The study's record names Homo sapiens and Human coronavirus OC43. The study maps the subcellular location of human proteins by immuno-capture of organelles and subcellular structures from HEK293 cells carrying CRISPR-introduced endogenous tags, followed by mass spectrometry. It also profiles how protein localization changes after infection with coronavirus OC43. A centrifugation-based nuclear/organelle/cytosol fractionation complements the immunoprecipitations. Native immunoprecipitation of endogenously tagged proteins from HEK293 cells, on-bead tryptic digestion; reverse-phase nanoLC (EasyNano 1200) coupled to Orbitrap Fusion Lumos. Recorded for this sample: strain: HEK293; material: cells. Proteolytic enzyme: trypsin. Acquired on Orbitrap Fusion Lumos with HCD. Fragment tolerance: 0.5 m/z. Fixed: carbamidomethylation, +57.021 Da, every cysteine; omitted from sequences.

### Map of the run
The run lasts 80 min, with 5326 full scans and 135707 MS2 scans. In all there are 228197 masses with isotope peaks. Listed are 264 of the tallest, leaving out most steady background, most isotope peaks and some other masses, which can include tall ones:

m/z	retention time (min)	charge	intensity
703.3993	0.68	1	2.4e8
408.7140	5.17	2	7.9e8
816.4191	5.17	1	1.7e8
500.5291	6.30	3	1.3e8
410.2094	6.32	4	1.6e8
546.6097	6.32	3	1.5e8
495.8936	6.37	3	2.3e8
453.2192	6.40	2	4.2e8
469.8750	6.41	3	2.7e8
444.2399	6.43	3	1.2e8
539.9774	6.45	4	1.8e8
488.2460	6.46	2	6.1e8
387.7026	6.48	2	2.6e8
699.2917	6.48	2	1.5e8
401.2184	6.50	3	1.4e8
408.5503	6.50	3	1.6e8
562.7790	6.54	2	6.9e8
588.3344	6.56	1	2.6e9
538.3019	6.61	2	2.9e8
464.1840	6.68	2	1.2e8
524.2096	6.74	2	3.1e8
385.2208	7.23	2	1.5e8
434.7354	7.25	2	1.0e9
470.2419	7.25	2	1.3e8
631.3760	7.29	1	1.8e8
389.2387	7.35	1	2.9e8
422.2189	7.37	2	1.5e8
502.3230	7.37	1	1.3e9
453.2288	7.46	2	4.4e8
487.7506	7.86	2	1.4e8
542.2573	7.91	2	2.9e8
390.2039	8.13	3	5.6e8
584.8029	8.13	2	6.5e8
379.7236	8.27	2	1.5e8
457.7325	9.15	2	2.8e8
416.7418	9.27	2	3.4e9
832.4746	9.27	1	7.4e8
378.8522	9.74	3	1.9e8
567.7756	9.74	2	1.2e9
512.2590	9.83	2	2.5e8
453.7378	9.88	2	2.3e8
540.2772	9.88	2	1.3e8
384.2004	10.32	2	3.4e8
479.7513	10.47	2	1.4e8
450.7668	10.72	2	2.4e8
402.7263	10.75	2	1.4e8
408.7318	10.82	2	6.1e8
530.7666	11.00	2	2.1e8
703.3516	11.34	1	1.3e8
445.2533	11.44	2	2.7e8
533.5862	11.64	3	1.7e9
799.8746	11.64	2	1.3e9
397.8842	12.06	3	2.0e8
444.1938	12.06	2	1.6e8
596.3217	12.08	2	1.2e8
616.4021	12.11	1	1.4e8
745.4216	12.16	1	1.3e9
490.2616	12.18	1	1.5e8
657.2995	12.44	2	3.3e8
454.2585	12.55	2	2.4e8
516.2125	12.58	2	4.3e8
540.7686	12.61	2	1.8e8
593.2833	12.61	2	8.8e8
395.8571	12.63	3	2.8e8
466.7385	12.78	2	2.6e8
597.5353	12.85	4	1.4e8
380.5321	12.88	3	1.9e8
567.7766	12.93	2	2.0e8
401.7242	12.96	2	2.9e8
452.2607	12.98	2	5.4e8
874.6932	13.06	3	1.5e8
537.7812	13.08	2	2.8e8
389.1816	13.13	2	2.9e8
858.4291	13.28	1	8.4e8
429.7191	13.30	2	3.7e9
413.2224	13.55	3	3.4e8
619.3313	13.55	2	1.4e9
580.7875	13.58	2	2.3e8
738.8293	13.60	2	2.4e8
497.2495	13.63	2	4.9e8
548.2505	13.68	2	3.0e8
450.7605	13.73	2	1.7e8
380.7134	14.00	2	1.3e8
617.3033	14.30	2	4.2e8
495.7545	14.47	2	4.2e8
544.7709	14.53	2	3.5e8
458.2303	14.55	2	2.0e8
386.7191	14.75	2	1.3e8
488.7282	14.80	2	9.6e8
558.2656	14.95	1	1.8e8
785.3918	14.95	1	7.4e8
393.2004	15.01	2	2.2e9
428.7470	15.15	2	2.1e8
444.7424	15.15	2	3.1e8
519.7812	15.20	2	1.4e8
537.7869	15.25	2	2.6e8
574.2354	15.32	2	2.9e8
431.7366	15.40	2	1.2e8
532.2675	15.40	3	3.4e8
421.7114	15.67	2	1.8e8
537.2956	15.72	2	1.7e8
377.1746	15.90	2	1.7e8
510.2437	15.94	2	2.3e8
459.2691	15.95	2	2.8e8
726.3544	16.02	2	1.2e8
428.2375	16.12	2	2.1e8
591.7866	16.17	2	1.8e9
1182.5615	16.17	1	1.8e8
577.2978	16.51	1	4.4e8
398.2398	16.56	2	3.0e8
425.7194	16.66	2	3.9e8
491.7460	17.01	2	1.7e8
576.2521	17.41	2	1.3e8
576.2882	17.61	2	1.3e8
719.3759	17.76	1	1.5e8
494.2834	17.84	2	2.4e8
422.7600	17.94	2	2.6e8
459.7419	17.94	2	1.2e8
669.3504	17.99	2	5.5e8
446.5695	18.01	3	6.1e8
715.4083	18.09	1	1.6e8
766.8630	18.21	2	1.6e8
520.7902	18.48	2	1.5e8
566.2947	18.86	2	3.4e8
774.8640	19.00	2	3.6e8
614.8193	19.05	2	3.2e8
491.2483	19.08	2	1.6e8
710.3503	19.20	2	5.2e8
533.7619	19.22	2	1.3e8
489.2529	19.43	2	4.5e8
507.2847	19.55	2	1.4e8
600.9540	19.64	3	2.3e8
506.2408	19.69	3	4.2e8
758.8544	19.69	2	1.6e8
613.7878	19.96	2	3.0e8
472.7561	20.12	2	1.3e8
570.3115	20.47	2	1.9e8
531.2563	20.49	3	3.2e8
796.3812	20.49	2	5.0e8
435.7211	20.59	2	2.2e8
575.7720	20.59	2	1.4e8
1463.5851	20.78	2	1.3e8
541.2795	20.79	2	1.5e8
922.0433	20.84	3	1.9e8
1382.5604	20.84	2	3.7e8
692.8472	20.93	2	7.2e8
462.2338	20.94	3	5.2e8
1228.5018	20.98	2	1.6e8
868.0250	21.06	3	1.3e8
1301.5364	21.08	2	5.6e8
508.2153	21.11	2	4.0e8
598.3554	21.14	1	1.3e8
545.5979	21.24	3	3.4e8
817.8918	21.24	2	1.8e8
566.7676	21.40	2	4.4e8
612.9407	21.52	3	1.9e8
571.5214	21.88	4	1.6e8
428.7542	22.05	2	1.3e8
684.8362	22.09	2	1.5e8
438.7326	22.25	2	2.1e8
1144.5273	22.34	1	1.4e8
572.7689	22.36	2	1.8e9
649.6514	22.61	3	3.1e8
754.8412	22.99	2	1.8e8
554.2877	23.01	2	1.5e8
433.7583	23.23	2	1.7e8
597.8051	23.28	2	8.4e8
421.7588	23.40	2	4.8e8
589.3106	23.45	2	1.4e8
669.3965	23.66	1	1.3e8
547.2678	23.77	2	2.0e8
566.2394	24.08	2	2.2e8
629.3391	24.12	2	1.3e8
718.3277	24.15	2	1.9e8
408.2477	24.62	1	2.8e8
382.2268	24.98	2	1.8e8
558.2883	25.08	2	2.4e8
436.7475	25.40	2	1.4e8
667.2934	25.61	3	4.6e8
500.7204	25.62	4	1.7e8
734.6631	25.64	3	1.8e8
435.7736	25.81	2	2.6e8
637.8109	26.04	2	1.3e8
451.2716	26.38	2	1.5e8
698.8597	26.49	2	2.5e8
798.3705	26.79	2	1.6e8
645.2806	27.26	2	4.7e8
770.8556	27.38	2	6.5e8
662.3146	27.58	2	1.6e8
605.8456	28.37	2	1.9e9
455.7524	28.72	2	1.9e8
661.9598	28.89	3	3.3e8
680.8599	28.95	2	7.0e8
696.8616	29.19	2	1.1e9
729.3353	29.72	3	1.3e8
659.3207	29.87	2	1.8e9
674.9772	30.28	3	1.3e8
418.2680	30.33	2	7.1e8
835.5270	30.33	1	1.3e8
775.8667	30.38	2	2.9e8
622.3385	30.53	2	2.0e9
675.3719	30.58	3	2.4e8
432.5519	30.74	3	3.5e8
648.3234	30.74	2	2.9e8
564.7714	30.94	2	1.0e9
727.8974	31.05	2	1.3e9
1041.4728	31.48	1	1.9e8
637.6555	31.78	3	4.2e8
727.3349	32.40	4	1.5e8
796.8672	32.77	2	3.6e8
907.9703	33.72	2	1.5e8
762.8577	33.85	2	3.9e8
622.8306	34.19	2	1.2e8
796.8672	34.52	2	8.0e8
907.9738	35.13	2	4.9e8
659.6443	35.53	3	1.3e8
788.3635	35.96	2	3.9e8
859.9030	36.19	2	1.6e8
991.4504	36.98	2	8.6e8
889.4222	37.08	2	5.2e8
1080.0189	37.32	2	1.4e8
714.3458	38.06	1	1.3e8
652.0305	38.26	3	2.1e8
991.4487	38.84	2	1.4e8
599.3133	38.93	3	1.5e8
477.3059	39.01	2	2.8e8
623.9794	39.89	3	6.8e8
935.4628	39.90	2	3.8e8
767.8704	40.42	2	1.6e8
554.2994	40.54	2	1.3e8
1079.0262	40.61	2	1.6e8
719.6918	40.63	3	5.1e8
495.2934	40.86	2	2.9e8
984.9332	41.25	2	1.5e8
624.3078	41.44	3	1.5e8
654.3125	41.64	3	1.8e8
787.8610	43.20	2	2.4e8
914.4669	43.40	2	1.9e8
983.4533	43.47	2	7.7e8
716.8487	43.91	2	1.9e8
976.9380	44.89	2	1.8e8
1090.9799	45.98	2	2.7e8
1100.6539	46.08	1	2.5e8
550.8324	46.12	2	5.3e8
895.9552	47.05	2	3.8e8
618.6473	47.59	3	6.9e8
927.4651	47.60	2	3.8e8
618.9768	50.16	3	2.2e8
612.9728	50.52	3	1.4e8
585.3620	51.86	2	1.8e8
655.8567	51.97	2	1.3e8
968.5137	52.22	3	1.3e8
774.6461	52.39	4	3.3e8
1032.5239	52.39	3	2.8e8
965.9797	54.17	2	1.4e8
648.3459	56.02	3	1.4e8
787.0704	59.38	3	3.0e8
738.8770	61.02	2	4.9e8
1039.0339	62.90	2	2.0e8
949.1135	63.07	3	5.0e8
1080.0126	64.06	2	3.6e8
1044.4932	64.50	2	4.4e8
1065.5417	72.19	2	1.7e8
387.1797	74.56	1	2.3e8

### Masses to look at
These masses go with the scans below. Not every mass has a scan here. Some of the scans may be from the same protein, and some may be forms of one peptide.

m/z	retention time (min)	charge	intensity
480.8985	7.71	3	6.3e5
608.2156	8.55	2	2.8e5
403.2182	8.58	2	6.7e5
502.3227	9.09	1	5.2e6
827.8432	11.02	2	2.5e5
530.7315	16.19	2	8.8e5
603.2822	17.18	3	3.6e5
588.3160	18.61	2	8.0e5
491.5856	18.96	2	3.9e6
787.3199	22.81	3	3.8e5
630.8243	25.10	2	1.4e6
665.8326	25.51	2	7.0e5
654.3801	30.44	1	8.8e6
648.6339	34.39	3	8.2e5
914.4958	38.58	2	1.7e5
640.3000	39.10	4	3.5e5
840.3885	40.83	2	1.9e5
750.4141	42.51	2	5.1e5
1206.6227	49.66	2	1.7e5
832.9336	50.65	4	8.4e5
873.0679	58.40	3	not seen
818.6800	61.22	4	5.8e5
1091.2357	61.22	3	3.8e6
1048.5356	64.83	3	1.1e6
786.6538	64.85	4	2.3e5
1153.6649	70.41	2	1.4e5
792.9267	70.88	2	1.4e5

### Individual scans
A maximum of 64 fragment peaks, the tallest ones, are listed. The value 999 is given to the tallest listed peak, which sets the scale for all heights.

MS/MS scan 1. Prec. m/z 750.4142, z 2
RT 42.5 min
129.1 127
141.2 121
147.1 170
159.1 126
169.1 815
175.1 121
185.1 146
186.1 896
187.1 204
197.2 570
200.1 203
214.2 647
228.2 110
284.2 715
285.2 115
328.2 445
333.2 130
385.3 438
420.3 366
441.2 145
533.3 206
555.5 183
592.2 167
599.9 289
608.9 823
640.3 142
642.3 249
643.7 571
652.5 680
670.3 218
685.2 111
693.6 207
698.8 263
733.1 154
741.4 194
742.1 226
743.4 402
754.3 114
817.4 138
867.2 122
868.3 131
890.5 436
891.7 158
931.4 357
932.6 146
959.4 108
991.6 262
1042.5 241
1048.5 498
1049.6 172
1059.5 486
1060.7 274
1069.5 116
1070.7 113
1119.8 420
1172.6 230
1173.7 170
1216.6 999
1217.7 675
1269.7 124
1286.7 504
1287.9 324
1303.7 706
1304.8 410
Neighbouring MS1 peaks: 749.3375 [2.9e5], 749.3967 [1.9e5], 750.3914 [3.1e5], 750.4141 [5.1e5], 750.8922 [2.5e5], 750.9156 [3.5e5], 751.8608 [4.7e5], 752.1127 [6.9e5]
Matched peaks: {"175.1": "y1 +R", "385.3": "y3 +PL", "642.3": "y6 +SAV", "743.4": "y7 +T", "890.5": "y8 +F", "991.6": "y9 +T", "1048.5": "y10 +G", "1216.6": "y12 +PA", "608.9": "y12++", "1303.7": "y13 +S", "652.5": "y13++", "197.2": "b2 +PV", "284.2": "b3 +S", "599.9": "y12-H2O++", "169.1": "a2", "741.4": "precursor-H2O++", "1049.6": "y10 M+1", "1217.7": "y12 M+1", "1304.8": "y13 M+1"}
Best candidate: PVSPAGTFTSAVPLR, near certain

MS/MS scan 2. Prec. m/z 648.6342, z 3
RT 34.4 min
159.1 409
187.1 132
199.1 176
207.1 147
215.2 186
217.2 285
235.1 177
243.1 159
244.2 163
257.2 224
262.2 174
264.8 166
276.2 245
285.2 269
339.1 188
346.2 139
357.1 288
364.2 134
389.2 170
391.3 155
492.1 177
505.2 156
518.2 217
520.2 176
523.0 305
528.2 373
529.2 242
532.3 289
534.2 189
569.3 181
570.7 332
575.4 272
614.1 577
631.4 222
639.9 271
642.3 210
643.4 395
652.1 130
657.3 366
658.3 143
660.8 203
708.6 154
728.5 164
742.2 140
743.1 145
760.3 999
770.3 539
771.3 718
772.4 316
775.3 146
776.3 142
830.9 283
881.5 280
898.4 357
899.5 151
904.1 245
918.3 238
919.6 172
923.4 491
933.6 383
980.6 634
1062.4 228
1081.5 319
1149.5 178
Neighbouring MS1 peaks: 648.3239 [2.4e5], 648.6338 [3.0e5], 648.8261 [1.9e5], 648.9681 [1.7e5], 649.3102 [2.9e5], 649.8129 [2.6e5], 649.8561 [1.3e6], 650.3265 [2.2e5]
Matched peaks: {"262.2": "y2 +SR", "391.3": "y3 +E", "528.2": "y4 +H", "657.3": "y5 +E", "770.3": "y6 +L", "898.4": "y7 +Q", "904.1": "y14++", "285.2": "b2 +HF", "642.3": "b5 +EDL", "771.3": "b6 +E", "918.3": "b7 +F", "257.2": "a2", "708.6": "y11++ or b11++", "658.3": "y5 M+1", "772.4": "b6 M+1", "899.5": "y7 M+1"}
Best candidate: HFEDLEFQQLEHESR, near certain

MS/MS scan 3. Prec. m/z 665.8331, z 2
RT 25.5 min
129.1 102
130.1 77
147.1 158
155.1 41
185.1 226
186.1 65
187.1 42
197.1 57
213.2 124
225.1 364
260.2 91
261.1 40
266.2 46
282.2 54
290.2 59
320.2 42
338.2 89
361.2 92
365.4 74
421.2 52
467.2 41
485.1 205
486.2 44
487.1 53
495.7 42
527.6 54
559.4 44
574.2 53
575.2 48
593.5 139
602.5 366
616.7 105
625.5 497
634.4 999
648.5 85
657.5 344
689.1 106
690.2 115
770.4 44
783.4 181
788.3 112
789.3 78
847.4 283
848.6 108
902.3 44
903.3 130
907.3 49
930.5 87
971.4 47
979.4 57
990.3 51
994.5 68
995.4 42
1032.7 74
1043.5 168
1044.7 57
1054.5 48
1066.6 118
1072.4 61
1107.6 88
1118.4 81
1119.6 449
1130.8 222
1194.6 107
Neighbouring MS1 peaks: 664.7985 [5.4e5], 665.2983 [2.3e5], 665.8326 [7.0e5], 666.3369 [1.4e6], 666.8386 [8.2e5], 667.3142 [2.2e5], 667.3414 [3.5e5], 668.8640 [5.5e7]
Matched peaks: {"290.2": "y2 +DR", "574.2": "y5 +NGL", "689.1": "y6 +D", "788.3": "y7 +V", "902.3": "y8 +N", "1118.4": "y10 +SE", "616.7": "y11++ +L", "213.2": "b2 +VL", "770.4": "y7-H2O", "282.2": "b3-H2O", "185.1": "a2"}
Best candidate: VLSENVDNGLDR, near certain

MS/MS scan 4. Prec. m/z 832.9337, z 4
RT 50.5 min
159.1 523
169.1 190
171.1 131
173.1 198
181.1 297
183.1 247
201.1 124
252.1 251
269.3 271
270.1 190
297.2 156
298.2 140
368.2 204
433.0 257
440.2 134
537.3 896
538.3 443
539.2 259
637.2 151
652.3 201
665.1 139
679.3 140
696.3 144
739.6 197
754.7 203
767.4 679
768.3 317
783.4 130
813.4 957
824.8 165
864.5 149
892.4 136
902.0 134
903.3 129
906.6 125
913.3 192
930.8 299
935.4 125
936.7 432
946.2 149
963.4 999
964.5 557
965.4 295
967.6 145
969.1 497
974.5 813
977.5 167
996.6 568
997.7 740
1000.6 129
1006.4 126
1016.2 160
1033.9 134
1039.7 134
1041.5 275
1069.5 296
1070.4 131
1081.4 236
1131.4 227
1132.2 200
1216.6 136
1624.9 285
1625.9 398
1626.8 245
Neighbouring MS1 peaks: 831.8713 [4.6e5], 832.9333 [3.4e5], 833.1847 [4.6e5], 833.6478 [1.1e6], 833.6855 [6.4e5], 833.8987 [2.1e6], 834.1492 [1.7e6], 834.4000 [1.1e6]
Matched peaks: no ion series assigned
Best candidate: none found

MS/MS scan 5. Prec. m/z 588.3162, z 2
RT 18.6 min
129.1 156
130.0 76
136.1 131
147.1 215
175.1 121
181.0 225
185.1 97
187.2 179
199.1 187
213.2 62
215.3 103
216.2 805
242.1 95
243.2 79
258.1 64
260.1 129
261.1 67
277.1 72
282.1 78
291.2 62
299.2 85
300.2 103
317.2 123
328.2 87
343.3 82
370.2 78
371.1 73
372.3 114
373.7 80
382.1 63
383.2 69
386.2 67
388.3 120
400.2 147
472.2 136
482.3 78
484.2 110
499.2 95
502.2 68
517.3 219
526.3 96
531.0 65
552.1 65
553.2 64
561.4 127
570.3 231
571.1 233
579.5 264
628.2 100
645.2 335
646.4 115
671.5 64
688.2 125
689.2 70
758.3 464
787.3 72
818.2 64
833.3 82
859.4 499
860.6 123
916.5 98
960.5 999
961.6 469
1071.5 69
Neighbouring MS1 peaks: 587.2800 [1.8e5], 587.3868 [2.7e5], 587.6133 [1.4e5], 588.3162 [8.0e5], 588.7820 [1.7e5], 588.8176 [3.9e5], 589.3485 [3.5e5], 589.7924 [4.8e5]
Matched peaks: {"147.1": "y1 +K", "260.1": "y2 +L", "388.3": "y3 +Q", "517.3": "y4 +E", "645.2": "y5 +Q", "758.3": "y6 +L", "859.4": "y7 +T", "960.5": "y8 +T", "216.2": "b2 +SQ", "317.2": "b3 +T", "916.5": "b8", "129.1": "y1-H2O", "242.1": "y2-H2O", "370.2": "y3-H2O", "499.2": "y4-H2O", "628.2": "y5-NH3", "1071.5": "y9-NH3", "199.1": "b2-NH3", "299.2": "b3-H2O", "300.2": "b3-NH3", "400.2": "b4-H2O", "579.5": "precursor-H2O++", "646.4": "y5 M+1", "860.6": "y7 M+1", "961.6": "y8 M+1"}
Best candidate: SQTTLQEQLK, near certain

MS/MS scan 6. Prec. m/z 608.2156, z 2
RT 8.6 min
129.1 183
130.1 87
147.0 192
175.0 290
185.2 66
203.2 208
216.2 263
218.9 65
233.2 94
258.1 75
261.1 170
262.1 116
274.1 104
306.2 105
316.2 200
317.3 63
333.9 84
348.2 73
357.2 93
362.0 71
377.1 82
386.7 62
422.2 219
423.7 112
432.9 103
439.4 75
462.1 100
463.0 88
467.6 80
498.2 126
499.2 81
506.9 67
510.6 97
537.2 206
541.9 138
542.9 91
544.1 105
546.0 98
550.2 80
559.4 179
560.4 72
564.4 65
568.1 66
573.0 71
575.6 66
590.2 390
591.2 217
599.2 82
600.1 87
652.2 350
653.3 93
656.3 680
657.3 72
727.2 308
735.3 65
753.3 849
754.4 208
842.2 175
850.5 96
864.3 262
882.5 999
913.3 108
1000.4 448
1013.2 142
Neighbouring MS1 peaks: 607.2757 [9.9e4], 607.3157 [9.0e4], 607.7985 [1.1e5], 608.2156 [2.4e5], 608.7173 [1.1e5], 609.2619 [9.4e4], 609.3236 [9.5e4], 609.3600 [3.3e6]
Matched peaks: {"422.2": "y3 +CSR", "537.2": "y4 +D", "652.2": "y5 +D", "753.3": "y6 +T", "377.1": "y6++", "882.5": "y7 +E", "1013.2": "y8 +M", "203.2": "b2 +DS", "333.9": "b3 +M", "564.4": "b5 +ET", "735.3": "y6-H2O", "864.3": "y7-H2O", "185.2": "b2-H2O", "316.2": "b3-H2O", "546.0": "b5-H2O", "306.2": "a3", "175.0": "y1 or a2", "599.2": "precursor-H2O++", "653.3": "y5 M+1", "754.4": "y6 M+1"}
Best candidate: DSMETDDCSR, near certain

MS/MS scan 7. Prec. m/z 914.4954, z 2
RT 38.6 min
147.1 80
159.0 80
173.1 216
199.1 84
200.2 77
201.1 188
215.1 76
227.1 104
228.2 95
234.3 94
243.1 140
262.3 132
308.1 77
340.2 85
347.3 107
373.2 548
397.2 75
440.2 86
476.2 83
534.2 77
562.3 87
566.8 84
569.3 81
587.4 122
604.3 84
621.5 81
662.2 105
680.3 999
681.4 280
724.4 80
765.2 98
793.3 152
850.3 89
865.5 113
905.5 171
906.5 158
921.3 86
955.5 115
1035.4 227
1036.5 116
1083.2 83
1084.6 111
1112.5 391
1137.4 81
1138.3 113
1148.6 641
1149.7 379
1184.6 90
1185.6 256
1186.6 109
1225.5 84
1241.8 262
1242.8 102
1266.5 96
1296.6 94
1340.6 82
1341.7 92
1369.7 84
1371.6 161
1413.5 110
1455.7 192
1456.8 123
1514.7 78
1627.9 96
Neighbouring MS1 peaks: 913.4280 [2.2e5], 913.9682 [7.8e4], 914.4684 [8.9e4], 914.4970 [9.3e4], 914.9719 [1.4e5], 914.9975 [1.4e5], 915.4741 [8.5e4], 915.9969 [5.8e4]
Matched peaks: {"147.1": "y1 +K", "373.2": "y3 +PE", "680.3": "y6 +PPL", "906.5": "y8 +LI", "1241.8": "y11 +PTH", "621.5": "y11++", "1369.7": "y12 +Q", "1456.8": "y13 +S", "243.1": "b2 +LE", "1035.4": "b9", "1148.6": "b10 +I", "1455.7": "b13 +PPL", "569.3": "b5-H2O", "215.1": "a2", "905.5": "precursor-H2O++", "681.4": "y6 M+1", "1036.5": "b9 M+1", "1149.7": "b10 M+1", "1242.8": "y11 M+1"}
Best candidate: LEESQPTHLIPPLPEK, near certain

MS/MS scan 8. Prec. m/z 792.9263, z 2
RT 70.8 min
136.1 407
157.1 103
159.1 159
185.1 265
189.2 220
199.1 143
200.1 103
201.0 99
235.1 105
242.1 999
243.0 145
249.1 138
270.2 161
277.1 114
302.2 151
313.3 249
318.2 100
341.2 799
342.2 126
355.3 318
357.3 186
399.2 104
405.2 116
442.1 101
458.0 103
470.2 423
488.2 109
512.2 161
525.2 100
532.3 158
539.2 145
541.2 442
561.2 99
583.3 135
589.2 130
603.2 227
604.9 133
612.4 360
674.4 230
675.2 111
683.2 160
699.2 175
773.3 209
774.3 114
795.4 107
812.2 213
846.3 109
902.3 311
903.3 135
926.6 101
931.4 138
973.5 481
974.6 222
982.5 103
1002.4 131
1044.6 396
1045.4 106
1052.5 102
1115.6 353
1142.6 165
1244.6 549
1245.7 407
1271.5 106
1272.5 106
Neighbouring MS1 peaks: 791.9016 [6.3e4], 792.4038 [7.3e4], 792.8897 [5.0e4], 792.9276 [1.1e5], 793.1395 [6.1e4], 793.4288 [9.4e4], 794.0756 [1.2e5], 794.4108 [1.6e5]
Matched peaks: {"973.5": "y8", "1044.6": "y9 +A", "1115.6": "y10 +A", "1244.6": "y11 +E", "270.2": "b2 +RL", "341.2": "b3 +A", "470.2": "b4 +E", "541.2": "b5 +A", "612.4": "b6 +A", "157.1": "y1-H2O", "242.1": "a2", "313.3": "a3", "974.6": "y8 M+1", "1045.4": "y9 M+1", "1245.7": "y11 M+1"}
Best candidate: RLAEAAEREEALAR, very likely

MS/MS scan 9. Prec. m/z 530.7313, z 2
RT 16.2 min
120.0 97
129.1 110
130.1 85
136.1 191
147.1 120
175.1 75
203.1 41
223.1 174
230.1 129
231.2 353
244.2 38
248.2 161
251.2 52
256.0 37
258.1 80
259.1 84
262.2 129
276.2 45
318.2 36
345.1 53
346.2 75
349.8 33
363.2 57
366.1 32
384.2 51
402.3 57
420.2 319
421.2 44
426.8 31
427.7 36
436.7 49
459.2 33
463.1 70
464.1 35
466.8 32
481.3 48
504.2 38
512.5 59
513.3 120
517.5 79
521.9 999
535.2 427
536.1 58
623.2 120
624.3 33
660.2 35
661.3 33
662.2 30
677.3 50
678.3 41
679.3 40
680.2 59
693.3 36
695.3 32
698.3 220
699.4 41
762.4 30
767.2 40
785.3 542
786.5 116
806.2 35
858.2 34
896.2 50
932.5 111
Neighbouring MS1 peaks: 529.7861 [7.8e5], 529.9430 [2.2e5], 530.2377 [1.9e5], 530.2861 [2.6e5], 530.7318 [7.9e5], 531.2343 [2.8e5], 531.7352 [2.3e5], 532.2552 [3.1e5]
Matched peaks: {"147.1": "y1 +K", "262.2": "y2 +D", "420.2": "y4 +GT", "535.2": "y5 +D", "785.3": "y7 +SY", "932.5": "y8 +F", "466.8": "y8++", "276.2": "b2 +QF", "129.1": "y1-H2O", "244.2": "y2-H2O", "402.3": "y4-H2O", "258.1": "b2-H2O", "259.1": "b2-NH3", "623.2": "b5-H2O", "248.2": "a2", "698.3": "y6 or b6", "521.9": "precursor-H2O++", "120.0": "imm(F)", "136.1": "imm(Y)", "421.2": "y4 M+1", "536.1": "y5 M+1", "786.5": "y7 M+1"}
Best candidate: QFSYDGTDK, near certain

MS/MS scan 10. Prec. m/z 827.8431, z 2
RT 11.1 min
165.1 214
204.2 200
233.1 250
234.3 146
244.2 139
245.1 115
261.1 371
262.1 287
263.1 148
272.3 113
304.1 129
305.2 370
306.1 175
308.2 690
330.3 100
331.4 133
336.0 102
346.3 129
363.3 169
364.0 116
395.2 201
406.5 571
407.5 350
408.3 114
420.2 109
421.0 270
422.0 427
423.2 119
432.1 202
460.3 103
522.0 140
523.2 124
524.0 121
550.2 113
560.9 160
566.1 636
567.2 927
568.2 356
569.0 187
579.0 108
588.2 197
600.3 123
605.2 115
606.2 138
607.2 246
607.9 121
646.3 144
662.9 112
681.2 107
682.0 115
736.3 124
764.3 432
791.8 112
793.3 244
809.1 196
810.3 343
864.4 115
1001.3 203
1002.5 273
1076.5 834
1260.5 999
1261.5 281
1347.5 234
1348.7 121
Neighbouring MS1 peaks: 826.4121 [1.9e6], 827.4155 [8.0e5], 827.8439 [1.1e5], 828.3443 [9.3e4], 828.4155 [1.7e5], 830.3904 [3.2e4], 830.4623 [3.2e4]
Matched peaks: {"605.2": "y6", "793.3": "y8 +TS", "864.4": "y9 +A", "1076.5": "y11 +PD", "1260.5": "y13 +PS", "1347.5": "y14 +S", "308.2": "b2 +M[Oxidation]C", "395.2": "b3 +S", "579.0": "b5 +PS", "588.2": "y6-NH3", "1261.5": "y13 M+1", "1348.7": "y14 M+1"}
Best candidate: M[Oxidation]CSPSPDATSGTGSQR, very likely

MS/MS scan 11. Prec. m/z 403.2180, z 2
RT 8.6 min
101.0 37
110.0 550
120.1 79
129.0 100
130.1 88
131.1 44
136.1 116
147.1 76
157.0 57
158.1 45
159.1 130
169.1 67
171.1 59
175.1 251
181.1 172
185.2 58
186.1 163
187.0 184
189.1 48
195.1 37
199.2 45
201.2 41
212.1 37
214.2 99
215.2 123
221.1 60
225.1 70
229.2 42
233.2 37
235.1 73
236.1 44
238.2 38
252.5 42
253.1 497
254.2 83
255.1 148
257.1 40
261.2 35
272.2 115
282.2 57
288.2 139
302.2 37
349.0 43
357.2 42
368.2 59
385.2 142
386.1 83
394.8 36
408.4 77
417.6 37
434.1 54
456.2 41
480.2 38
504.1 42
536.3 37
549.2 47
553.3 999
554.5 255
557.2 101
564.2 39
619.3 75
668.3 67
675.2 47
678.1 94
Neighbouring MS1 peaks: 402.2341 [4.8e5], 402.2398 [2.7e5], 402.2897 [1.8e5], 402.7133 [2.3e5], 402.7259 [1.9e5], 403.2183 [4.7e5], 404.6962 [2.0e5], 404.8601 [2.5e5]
Matched peaks: {"175.1": "y1 +R", "272.2": "y2 +P", "385.2": "y3 +L", "553.3": "y5 +PA", "668.3": "y6 +D", "253.1": "b2 +HD", "255.1": "y2-NH3", "368.2": "y3-NH3", "536.3": "y5-NH3", "235.1": "b2-H2O", "225.1": "a2"}
Best candidate: HDPALPR, near certain

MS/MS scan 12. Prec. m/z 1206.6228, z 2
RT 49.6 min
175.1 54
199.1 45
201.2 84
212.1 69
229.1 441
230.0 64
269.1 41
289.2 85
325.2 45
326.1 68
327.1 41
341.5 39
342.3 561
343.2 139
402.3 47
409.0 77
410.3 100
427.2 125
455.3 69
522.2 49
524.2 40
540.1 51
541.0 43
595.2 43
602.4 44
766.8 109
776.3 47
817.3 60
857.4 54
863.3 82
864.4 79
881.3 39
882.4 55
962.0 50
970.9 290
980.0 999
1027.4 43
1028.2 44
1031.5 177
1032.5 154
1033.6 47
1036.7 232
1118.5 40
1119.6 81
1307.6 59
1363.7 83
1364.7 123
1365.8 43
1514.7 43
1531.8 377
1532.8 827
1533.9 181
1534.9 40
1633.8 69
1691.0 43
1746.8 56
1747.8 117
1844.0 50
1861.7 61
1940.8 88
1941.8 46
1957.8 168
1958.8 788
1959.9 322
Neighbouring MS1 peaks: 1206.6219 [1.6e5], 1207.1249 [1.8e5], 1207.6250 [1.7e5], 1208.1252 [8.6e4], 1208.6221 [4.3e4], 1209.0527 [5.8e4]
Matched peaks: {"175.1": "y1 +R", "289.2": "y2 +N", "402.3": "y3 +L", "602.4": "y5 +SL", "776.3": "y7 +SS", "1118.5": "y11", "1363.7": "y14 +GTS", "1531.8": "y16 +PA", "766.8": "y16++", "1746.8": "y19 +GGT", "1957.8": "y21 +PN", "980.0": "y21++", "229.1": "b2 +DL", "342.3": "b3 +I", "455.3": "b4 +L", "881.3": "b9", "1514.7": "y16-NH3", "1844.0": "y20-NH3", "1940.8": "y21-NH3", "212.1": "b2-NH3", "325.2": "b3-NH3", "1364.7": "b15-NH3", "1532.8": "b17-NH3", "201.2": "a2", "427.2": "a4", "524.2": "a5", "863.3": "y8 or b9-H2O", "970.9": "y21-H2O++ or y21-NH3++", "1031.5": "y10 or b11-H2O", "1365.8": "b15-NH3 M+1", "1533.9": "b17-NH3 M+1", "1941.8": "y21-NH3 M+1"}
Best candidate: DLILPNGGTPAGTSSPASSSSLLNR, near certain

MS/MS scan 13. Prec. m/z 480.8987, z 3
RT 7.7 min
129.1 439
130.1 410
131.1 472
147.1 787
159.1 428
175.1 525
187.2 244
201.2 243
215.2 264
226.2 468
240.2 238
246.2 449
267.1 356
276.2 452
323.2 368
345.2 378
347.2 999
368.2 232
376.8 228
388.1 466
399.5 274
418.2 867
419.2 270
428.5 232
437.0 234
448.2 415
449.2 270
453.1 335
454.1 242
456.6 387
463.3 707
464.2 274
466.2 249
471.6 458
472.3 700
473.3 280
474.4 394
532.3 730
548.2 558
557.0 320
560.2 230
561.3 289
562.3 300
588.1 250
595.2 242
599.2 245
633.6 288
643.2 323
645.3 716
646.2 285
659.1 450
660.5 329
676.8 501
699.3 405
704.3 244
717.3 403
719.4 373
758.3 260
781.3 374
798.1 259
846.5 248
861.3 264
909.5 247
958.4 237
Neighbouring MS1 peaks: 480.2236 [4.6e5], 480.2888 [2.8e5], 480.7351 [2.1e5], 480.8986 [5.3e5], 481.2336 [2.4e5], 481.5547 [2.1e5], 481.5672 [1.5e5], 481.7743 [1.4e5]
Matched peaks: {"175.1": "y1 +R", "276.2": "y2 +T", "347.2": "y3 +A", "418.2": "y4 +A", "532.3": "y5 +N", "660.5": "y6 +Q", "388.1": "y7++ +D", "846.5": "y8 +A", "557.0": "y10++ +HE", "428.5": "y12+++ +GL", "159.1": "b2 +AS", "466.2": "b5 +GLH", "595.2": "b6 +E", "781.3": "b8 +AD", "909.5": "b9 +Q", "758.3": "y7-NH3", "958.4": "y9-NH3", "448.2": "b5-H2O", "131.1": "a2", "419.2": "y4 M+1"}
Best candidate: ASGLHEADQNAATR, near certain

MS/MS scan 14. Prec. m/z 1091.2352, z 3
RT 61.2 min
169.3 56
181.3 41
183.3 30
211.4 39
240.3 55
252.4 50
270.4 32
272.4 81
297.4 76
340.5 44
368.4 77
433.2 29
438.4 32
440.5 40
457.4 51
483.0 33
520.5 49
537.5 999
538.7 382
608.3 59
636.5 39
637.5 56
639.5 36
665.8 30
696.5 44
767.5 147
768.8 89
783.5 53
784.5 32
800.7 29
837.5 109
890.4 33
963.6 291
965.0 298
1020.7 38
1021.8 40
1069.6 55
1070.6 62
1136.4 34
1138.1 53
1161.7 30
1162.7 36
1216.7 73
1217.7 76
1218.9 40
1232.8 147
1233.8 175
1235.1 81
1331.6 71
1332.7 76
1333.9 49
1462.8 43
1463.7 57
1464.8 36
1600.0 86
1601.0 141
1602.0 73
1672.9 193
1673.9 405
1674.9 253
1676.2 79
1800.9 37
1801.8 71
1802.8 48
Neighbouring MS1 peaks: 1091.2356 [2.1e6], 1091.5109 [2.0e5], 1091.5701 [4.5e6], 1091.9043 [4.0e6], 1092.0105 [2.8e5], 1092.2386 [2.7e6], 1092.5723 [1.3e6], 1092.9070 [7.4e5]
Matched peaks: {"272.4": "y2 +PR", "440.5": "y4 +PA", "537.5": "y5 +P", "636.5": "y6 +V", "783.5": "y7 +F", "1069.6": "y10 +GND", "1216.7": "y11 +F", "1331.6": "y12 +D", "1462.8": "y13 +M", "1672.9": "y15 +PL", "1800.9": "y17 +GA", "1020.7": "y20++ +PAA", "297.4": "b3 +KPA", "368.4": "b4 +A", "696.5": "b8", "767.5": "b9 +A", "963.6": "b11 +PV", "1161.7": "b13 +PT", "1232.8": "b14 +A", "1600.0": "b19", "800.7": "b19++", "538.7": "y5 M+1", "784.5": "y7 M+1"}
Best candidate: KPAAGLSAAPVPTAPAAGAPLMDFGNDFVPPAPR, near certain

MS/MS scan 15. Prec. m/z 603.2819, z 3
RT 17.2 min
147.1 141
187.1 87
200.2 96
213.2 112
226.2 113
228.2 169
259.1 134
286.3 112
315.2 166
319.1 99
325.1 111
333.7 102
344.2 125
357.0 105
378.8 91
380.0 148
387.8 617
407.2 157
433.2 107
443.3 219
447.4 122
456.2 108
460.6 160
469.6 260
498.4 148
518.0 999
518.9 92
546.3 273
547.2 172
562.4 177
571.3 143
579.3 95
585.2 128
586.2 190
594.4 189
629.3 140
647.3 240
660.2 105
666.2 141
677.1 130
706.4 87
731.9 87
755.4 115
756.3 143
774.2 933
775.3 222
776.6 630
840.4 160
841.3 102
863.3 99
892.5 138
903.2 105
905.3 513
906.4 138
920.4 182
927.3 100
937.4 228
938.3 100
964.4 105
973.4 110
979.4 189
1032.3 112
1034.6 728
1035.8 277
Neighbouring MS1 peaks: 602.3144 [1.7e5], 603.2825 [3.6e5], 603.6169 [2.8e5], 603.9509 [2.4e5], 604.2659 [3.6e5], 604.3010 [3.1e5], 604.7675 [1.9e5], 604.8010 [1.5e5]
Matched peaks: {"147.1": "y1 +K", "319.1": "y3 +GD", "562.4": "y5 +DK", "677.1": "y6 +D", "774.2": "y7 +P", "387.8": "y7++", "903.2": "y8 +E", "1032.3": "y9 +E", "286.3": "b2 +RE", "433.2": "b3 +F", "546.3": "b4 +L", "647.3": "b5 +T", "776.6": "b6 +E", "905.3": "b7 +E", "1034.6": "b8 +E", "518.0": "b8++", "629.3": "b5-H2O", "775.3": "y7 M+1", "906.4": "b7 M+1", "1035.8": "b8 M+1"}
Best candidate: REFLTEEEPDDKGDK, near certain

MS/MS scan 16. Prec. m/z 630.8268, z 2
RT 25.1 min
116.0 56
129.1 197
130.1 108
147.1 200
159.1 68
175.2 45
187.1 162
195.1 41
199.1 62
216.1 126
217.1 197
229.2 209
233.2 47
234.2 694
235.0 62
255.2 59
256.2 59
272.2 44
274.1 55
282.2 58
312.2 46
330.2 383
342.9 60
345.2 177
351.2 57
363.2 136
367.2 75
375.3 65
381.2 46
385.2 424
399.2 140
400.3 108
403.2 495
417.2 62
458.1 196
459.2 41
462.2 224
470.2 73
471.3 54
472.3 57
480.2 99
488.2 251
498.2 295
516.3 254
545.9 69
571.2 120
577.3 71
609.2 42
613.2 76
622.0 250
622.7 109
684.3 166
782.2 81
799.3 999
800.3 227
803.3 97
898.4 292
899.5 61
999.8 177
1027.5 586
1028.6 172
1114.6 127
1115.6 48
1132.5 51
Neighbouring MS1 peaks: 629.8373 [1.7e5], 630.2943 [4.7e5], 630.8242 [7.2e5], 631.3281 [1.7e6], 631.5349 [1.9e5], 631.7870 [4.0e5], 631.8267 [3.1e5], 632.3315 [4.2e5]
Matched peaks: {"147.1": "y1 +K", "234.2": "y2 +S", "363.2": "y3 +E", "462.2": "y4 +V", "577.3": "y5 +D", "803.3": "y7 +LL", "272.2": "b2 +RD", "458.1": "b4 +AD", "571.2": "b5 +L", "684.3": "b6 +L", "799.3": "b7 +D", "898.4": "b8 +V", "1027.5": "b9 +E", "1114.6": "b10 +S", "216.1": "y2-H2O", "217.1": "y2-NH3", "345.2": "y3-H2O", "255.2": "b2-NH3", "129.1": "a1", "622.0": "precursor-H2O++", "459.2": "b4 M+1", "800.3": "b7 M+1", "899.5": "b8 M+1", "1028.6": "b9 M+1", "1115.6": "b10 M+1"}
Best candidate: RDADLLDVESK, near certain

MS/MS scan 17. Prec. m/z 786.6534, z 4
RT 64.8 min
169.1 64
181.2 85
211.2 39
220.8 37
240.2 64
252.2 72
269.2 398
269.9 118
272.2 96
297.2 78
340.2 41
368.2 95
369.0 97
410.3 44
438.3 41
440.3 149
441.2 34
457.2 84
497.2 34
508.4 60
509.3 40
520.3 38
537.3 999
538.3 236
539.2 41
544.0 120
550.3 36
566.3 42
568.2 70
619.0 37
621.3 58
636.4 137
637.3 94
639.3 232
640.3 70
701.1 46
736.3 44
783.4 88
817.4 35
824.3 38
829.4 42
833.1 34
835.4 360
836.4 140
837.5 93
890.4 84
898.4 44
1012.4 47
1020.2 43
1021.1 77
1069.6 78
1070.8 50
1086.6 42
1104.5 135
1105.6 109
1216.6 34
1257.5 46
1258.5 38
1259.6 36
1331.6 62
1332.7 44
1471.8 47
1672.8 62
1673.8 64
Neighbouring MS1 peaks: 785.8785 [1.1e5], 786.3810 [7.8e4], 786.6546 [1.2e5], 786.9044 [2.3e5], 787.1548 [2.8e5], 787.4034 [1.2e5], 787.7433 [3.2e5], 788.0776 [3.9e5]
Relative to scan 14, the neutral mass is about 128.10 Da lighter. The peaks in common include scan 14's y4, y5, y6, y7, y10, y11, y12 and y15. Moved by the same mass: that scan's b3 to 169.1 (b2 here), b4 to 240.2 (b3 here), b8 to 568.2 (b7 here), b9 to 639.3 (b8 here), b11 to 835.4 (b10 here).
Matched peaks: {"272.2": "y2 +PR", "440.3": "y4 +PA", "220.8": "y4++", "537.3": "y5 +P", "636.4": "y6 +V", "783.4": "y7 +F", "898.4": "y8 +D", "1012.4": "y9 +N", "1069.6": "y10 +G", "1216.6": "y11 +F", "1331.6": "y12 +D", "1672.8": "y15 +PLM", "169.1": "b2 +PA", "240.2": "b3 +A", "297.2": "b4 +G", "410.3": "b5 +L", "497.2": "b6 +S", "568.2": "b7 +A", "639.3": "b8 +A", "835.4": "b10 +PV", "1104.5": "b13 +PTA", "701.1": "b17++", "1471.8": "b18 +A", "520.3": "y5-NH3", "550.3": "b7-H2O", "621.3": "b8-H2O", "817.4": "b10-H2O", "1086.6": "b13-H2O", "269.2": "y5++ or a4", "441.2": "y4 M+1", "538.3": "y5 M+1", "640.3": "b8 M+1", "836.4": "b10 M+1", "1105.6": "b13 M+1", "1332.7": "y12 M+1", "1673.8": "y15 M+1"}
Best candidate: PAAGLSAAPVPTAPAAGAPLMDFGNDFVPPAPR, near certain

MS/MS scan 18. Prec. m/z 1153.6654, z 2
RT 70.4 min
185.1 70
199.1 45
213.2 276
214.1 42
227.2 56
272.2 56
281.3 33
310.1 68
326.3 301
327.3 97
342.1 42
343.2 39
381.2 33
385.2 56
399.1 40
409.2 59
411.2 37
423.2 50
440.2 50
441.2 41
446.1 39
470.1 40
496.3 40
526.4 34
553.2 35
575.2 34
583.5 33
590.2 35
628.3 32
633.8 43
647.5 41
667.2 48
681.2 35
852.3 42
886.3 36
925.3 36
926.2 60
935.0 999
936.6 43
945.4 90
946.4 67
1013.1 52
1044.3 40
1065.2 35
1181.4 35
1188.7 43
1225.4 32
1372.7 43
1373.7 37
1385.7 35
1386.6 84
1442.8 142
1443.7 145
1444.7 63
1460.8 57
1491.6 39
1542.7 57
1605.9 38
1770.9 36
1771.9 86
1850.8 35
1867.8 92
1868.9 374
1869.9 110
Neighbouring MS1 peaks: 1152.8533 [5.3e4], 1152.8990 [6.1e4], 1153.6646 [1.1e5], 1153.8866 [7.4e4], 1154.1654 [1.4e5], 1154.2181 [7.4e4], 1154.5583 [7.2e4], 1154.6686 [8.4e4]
Matched peaks: {"446.1": "y4", "575.2": "y5 +E", "1188.7": "y11", "1372.7": "y13 +AL", "1770.9": "y17", "1867.8": "y18 +P", "935.0": "y18++", "213.2": "b2 +VL", "326.3": "b3 +L", "1442.8": "y14-NH3", "185.1": "a2", "411.2": "a4", "1373.7": "y13 M+1", "1443.7": "y14-NH3 M+1"}
Best candidate: VLLLPPDVSALATQAEIESIVK, toss-up

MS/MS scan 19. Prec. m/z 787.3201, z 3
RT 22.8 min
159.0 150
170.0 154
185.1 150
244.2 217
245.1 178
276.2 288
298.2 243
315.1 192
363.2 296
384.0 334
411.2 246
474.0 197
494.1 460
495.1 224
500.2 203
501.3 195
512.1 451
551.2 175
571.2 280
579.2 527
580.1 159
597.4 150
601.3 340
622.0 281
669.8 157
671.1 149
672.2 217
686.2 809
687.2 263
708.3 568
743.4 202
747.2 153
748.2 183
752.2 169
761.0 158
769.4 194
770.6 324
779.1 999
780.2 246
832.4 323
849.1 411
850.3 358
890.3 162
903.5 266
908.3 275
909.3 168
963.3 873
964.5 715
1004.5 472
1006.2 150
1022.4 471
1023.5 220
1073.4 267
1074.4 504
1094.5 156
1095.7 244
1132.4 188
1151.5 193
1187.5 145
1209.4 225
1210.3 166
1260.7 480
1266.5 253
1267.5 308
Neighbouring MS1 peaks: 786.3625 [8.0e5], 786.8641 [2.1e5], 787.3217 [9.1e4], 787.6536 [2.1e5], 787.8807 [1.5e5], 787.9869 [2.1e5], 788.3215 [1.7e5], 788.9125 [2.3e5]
Matched peaks: {"363.2": "y3 +TDK", "579.2": "y5 +SE", "708.3": "y6 +E", "779.1": "y7 +A", "908.3": "y8 +E", "1022.4": "y9 +N", "1151.5": "y10 +E", "1266.5": "y11 +D", "571.2": "b5", "686.2": "b6 +D", "849.1": "b7 +Y", "963.3": "b8 +N", "1094.5": "b9 +M", "1209.4": "b10 +D", "669.8": "b11++ +E", "244.2": "y2-H2O", "890.3": "y8-H2O", "580.1": "y5 M+1", "687.2": "b6 M+1", "780.2": "y7 M+1", "909.3": "y8 M+1", "1023.5": "y9 M+1", "1210.3": "b10 M+1"}
Best candidate: LRGEDDYNMDENEAESETDK, near certain

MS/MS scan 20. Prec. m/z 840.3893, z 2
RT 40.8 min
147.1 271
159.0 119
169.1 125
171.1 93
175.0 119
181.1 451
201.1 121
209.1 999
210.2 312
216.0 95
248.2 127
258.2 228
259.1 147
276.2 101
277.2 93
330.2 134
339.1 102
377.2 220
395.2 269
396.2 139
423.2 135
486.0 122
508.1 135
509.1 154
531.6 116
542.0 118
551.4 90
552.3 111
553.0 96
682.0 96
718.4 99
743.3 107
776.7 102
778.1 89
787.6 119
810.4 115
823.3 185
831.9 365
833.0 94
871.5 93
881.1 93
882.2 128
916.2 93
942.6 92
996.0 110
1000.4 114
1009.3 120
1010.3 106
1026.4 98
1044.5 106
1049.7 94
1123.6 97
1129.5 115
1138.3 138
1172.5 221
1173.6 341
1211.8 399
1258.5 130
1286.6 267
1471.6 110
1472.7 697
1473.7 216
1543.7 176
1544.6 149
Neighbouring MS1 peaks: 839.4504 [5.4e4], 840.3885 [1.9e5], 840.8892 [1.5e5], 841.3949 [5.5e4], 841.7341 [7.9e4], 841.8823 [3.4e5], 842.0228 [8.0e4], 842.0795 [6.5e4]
Matched peaks: {"147.1": "y1 +K", "276.2": "y2 +E", "423.2": "y3 +F", "552.3": "y4 +E", "810.4": "y6 +EE", "1172.5": "y9 +YQA", "1471.6": "y11 +WL", "209.1": "b2 +HA", "395.2": "b3 +W", "508.1": "b4 +L", "258.2": "y2-H2O", "377.2": "b3-H2O", "181.1": "a2", "159.0": "imm(W)"}
Best candidate: HAWLYQAEEEFEK, near certain

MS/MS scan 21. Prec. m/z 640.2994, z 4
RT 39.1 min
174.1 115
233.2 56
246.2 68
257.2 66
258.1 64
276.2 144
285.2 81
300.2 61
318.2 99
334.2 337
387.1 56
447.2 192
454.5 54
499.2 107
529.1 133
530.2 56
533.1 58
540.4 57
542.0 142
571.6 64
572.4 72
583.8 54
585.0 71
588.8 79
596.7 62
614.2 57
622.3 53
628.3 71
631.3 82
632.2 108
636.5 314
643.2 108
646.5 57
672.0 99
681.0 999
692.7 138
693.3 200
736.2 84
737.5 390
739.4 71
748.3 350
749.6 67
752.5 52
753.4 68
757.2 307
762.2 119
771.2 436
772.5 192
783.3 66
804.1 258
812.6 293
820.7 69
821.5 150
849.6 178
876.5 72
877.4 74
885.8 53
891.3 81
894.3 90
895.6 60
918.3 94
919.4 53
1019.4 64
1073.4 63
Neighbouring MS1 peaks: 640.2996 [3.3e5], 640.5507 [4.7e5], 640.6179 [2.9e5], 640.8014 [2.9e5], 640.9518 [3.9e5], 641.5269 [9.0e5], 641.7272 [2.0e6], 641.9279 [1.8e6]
Against scan 2, this peptide measures about 614.29 Da heavier. The peaks in common include that scan's b2, b6 and b7.
Matched peaks: {"276.2": "y2 +EK", "636.5": "y10++", "693.3": "y11++ +L", "757.2": "y12++ +Q", "894.3": "y14++ +FQ", "285.2": "b2 +HF", "529.1": "b4 +ED", "771.2": "b6 +LE", "918.3": "b7 +F", "387.1": "y3-H2O", "257.2": "a2", "530.2": "b4 M+1", "919.4": "b7 M+1"}
Best candidate: HFEDLEFQQLEHESRLDEEK, near certain

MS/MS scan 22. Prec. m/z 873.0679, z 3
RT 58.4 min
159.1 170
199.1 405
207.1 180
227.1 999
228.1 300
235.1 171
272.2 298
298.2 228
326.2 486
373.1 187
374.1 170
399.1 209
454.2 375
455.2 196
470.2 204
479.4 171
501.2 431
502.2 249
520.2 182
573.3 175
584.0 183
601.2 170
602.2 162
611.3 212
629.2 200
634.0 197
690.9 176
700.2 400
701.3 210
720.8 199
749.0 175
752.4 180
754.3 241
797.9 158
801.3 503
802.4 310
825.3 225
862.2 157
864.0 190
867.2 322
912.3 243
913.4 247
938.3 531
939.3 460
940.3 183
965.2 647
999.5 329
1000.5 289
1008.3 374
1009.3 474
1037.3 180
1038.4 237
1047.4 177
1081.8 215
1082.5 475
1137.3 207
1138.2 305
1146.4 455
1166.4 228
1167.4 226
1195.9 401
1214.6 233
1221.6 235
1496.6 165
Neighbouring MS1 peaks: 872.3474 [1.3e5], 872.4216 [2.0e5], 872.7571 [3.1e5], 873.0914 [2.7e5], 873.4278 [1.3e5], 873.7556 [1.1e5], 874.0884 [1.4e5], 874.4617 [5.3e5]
Matched peaks: {"272.2": "y2 +PR", "373.1": "y3 +T", "520.2": "y4 +F", "754.3": "y6 +SF", "825.3": "y7 +A", "912.3": "y8 +S", "999.5": "y9 +S", "1214.6": "y11 +SQ", "1009.3": "y19++", "1221.6": "b24++", "298.2": "b3-H2O"}
Best candidate: DSLPDADLASCGSLSQSSASFFTPR as its M+1 isotope, very likely

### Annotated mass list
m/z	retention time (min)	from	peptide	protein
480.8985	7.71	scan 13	ASGLHEADQNAATR	PDP2
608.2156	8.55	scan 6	DSMETDDCSR	NUP188
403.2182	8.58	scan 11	HDPALPR	NUP188
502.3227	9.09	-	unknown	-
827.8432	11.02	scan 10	M[Oxidation]CSPSPDATSGTGSQR	CEP78
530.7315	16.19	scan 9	QFSYDGTDK	PHLDB2
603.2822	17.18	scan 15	REFLTEEEPDDKGDK	CDK8
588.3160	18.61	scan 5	SQTTLQEQLK	ARHGEF39 (or a close relative)
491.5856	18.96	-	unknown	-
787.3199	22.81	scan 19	LRGEDDYNMDENEAESETDK	GOLM1
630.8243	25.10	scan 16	RDADLLDVESK	PHLDB2
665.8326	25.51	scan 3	VLSENVDNGLDR	MDM1
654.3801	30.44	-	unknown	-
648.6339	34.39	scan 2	HFEDLEFQQLEHESR	PHLDB2
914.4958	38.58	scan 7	LEESQPTHLIPPLPEK	SNX30
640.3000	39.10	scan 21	HFEDLEFQQLEHESRLDEEK	PHLDB2
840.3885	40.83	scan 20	HAWLYQAEEEFEK	ESS2
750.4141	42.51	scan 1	PVSPAGTFTSAVPLR	FAM110B
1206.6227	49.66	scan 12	DLILPNGGTPAGTSSPASSSSLLNR	SNX30
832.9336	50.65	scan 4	unknown	-
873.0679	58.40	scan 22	DSLPDADLASCGSLSQSSASFFTPR as its M+1 isotope	PHLDB2
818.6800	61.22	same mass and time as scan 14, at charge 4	KPAAGLSAAPVPTAPAAGAPLMDFGNDFVPPAPR	RTN4
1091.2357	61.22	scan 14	KPAAGLSAAPVPTAPAAGAPLMDFGNDFVPPAPR	RTN4
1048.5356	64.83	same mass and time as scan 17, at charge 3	PAAGLSAAPVPTAPAAGAPLMDFGNDFVPPAPR	RTN4
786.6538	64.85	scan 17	PAAGLSAAPVPTAPAAGAPLMDFGNDFVPPAPR	RTN4
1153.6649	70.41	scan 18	VLLLPPDVSALATQAEIESIVK (uncertain)	RTN4, if the peptide is right
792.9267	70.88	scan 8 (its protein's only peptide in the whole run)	RLAEAAEREEALAR	CCDC194 (rests on one peptide)

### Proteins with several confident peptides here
- Scans 2, 9, 16, 21 and 22: 5 peptides of Pleckstrin homology-like domain family B member 2 (PHLDB2, Q86SQ0). These scans cover residues 93-101, 512-536 and 710-740 of its 1253 residues.
- Scans 6 and 11: 2 peptides of Nucleoporin NUP188 (NUP188, Q5SRE5). These scans cover residues 863-869 and 1263-1272 of its 1749 residues.
- Scans 7 and 12: 2 peptides of Sorting nexin-30 (SNX30, Q5VWJ9). These scans cover residues 53-77 and 143-158 of its 437 residues.
- Scans 14 and 17: 2 peptides of Reticulon-4 (RTN4, Q9NQC3). These scans cover residues 58-91 of its 1192 residues. Scan 18 may belong here too.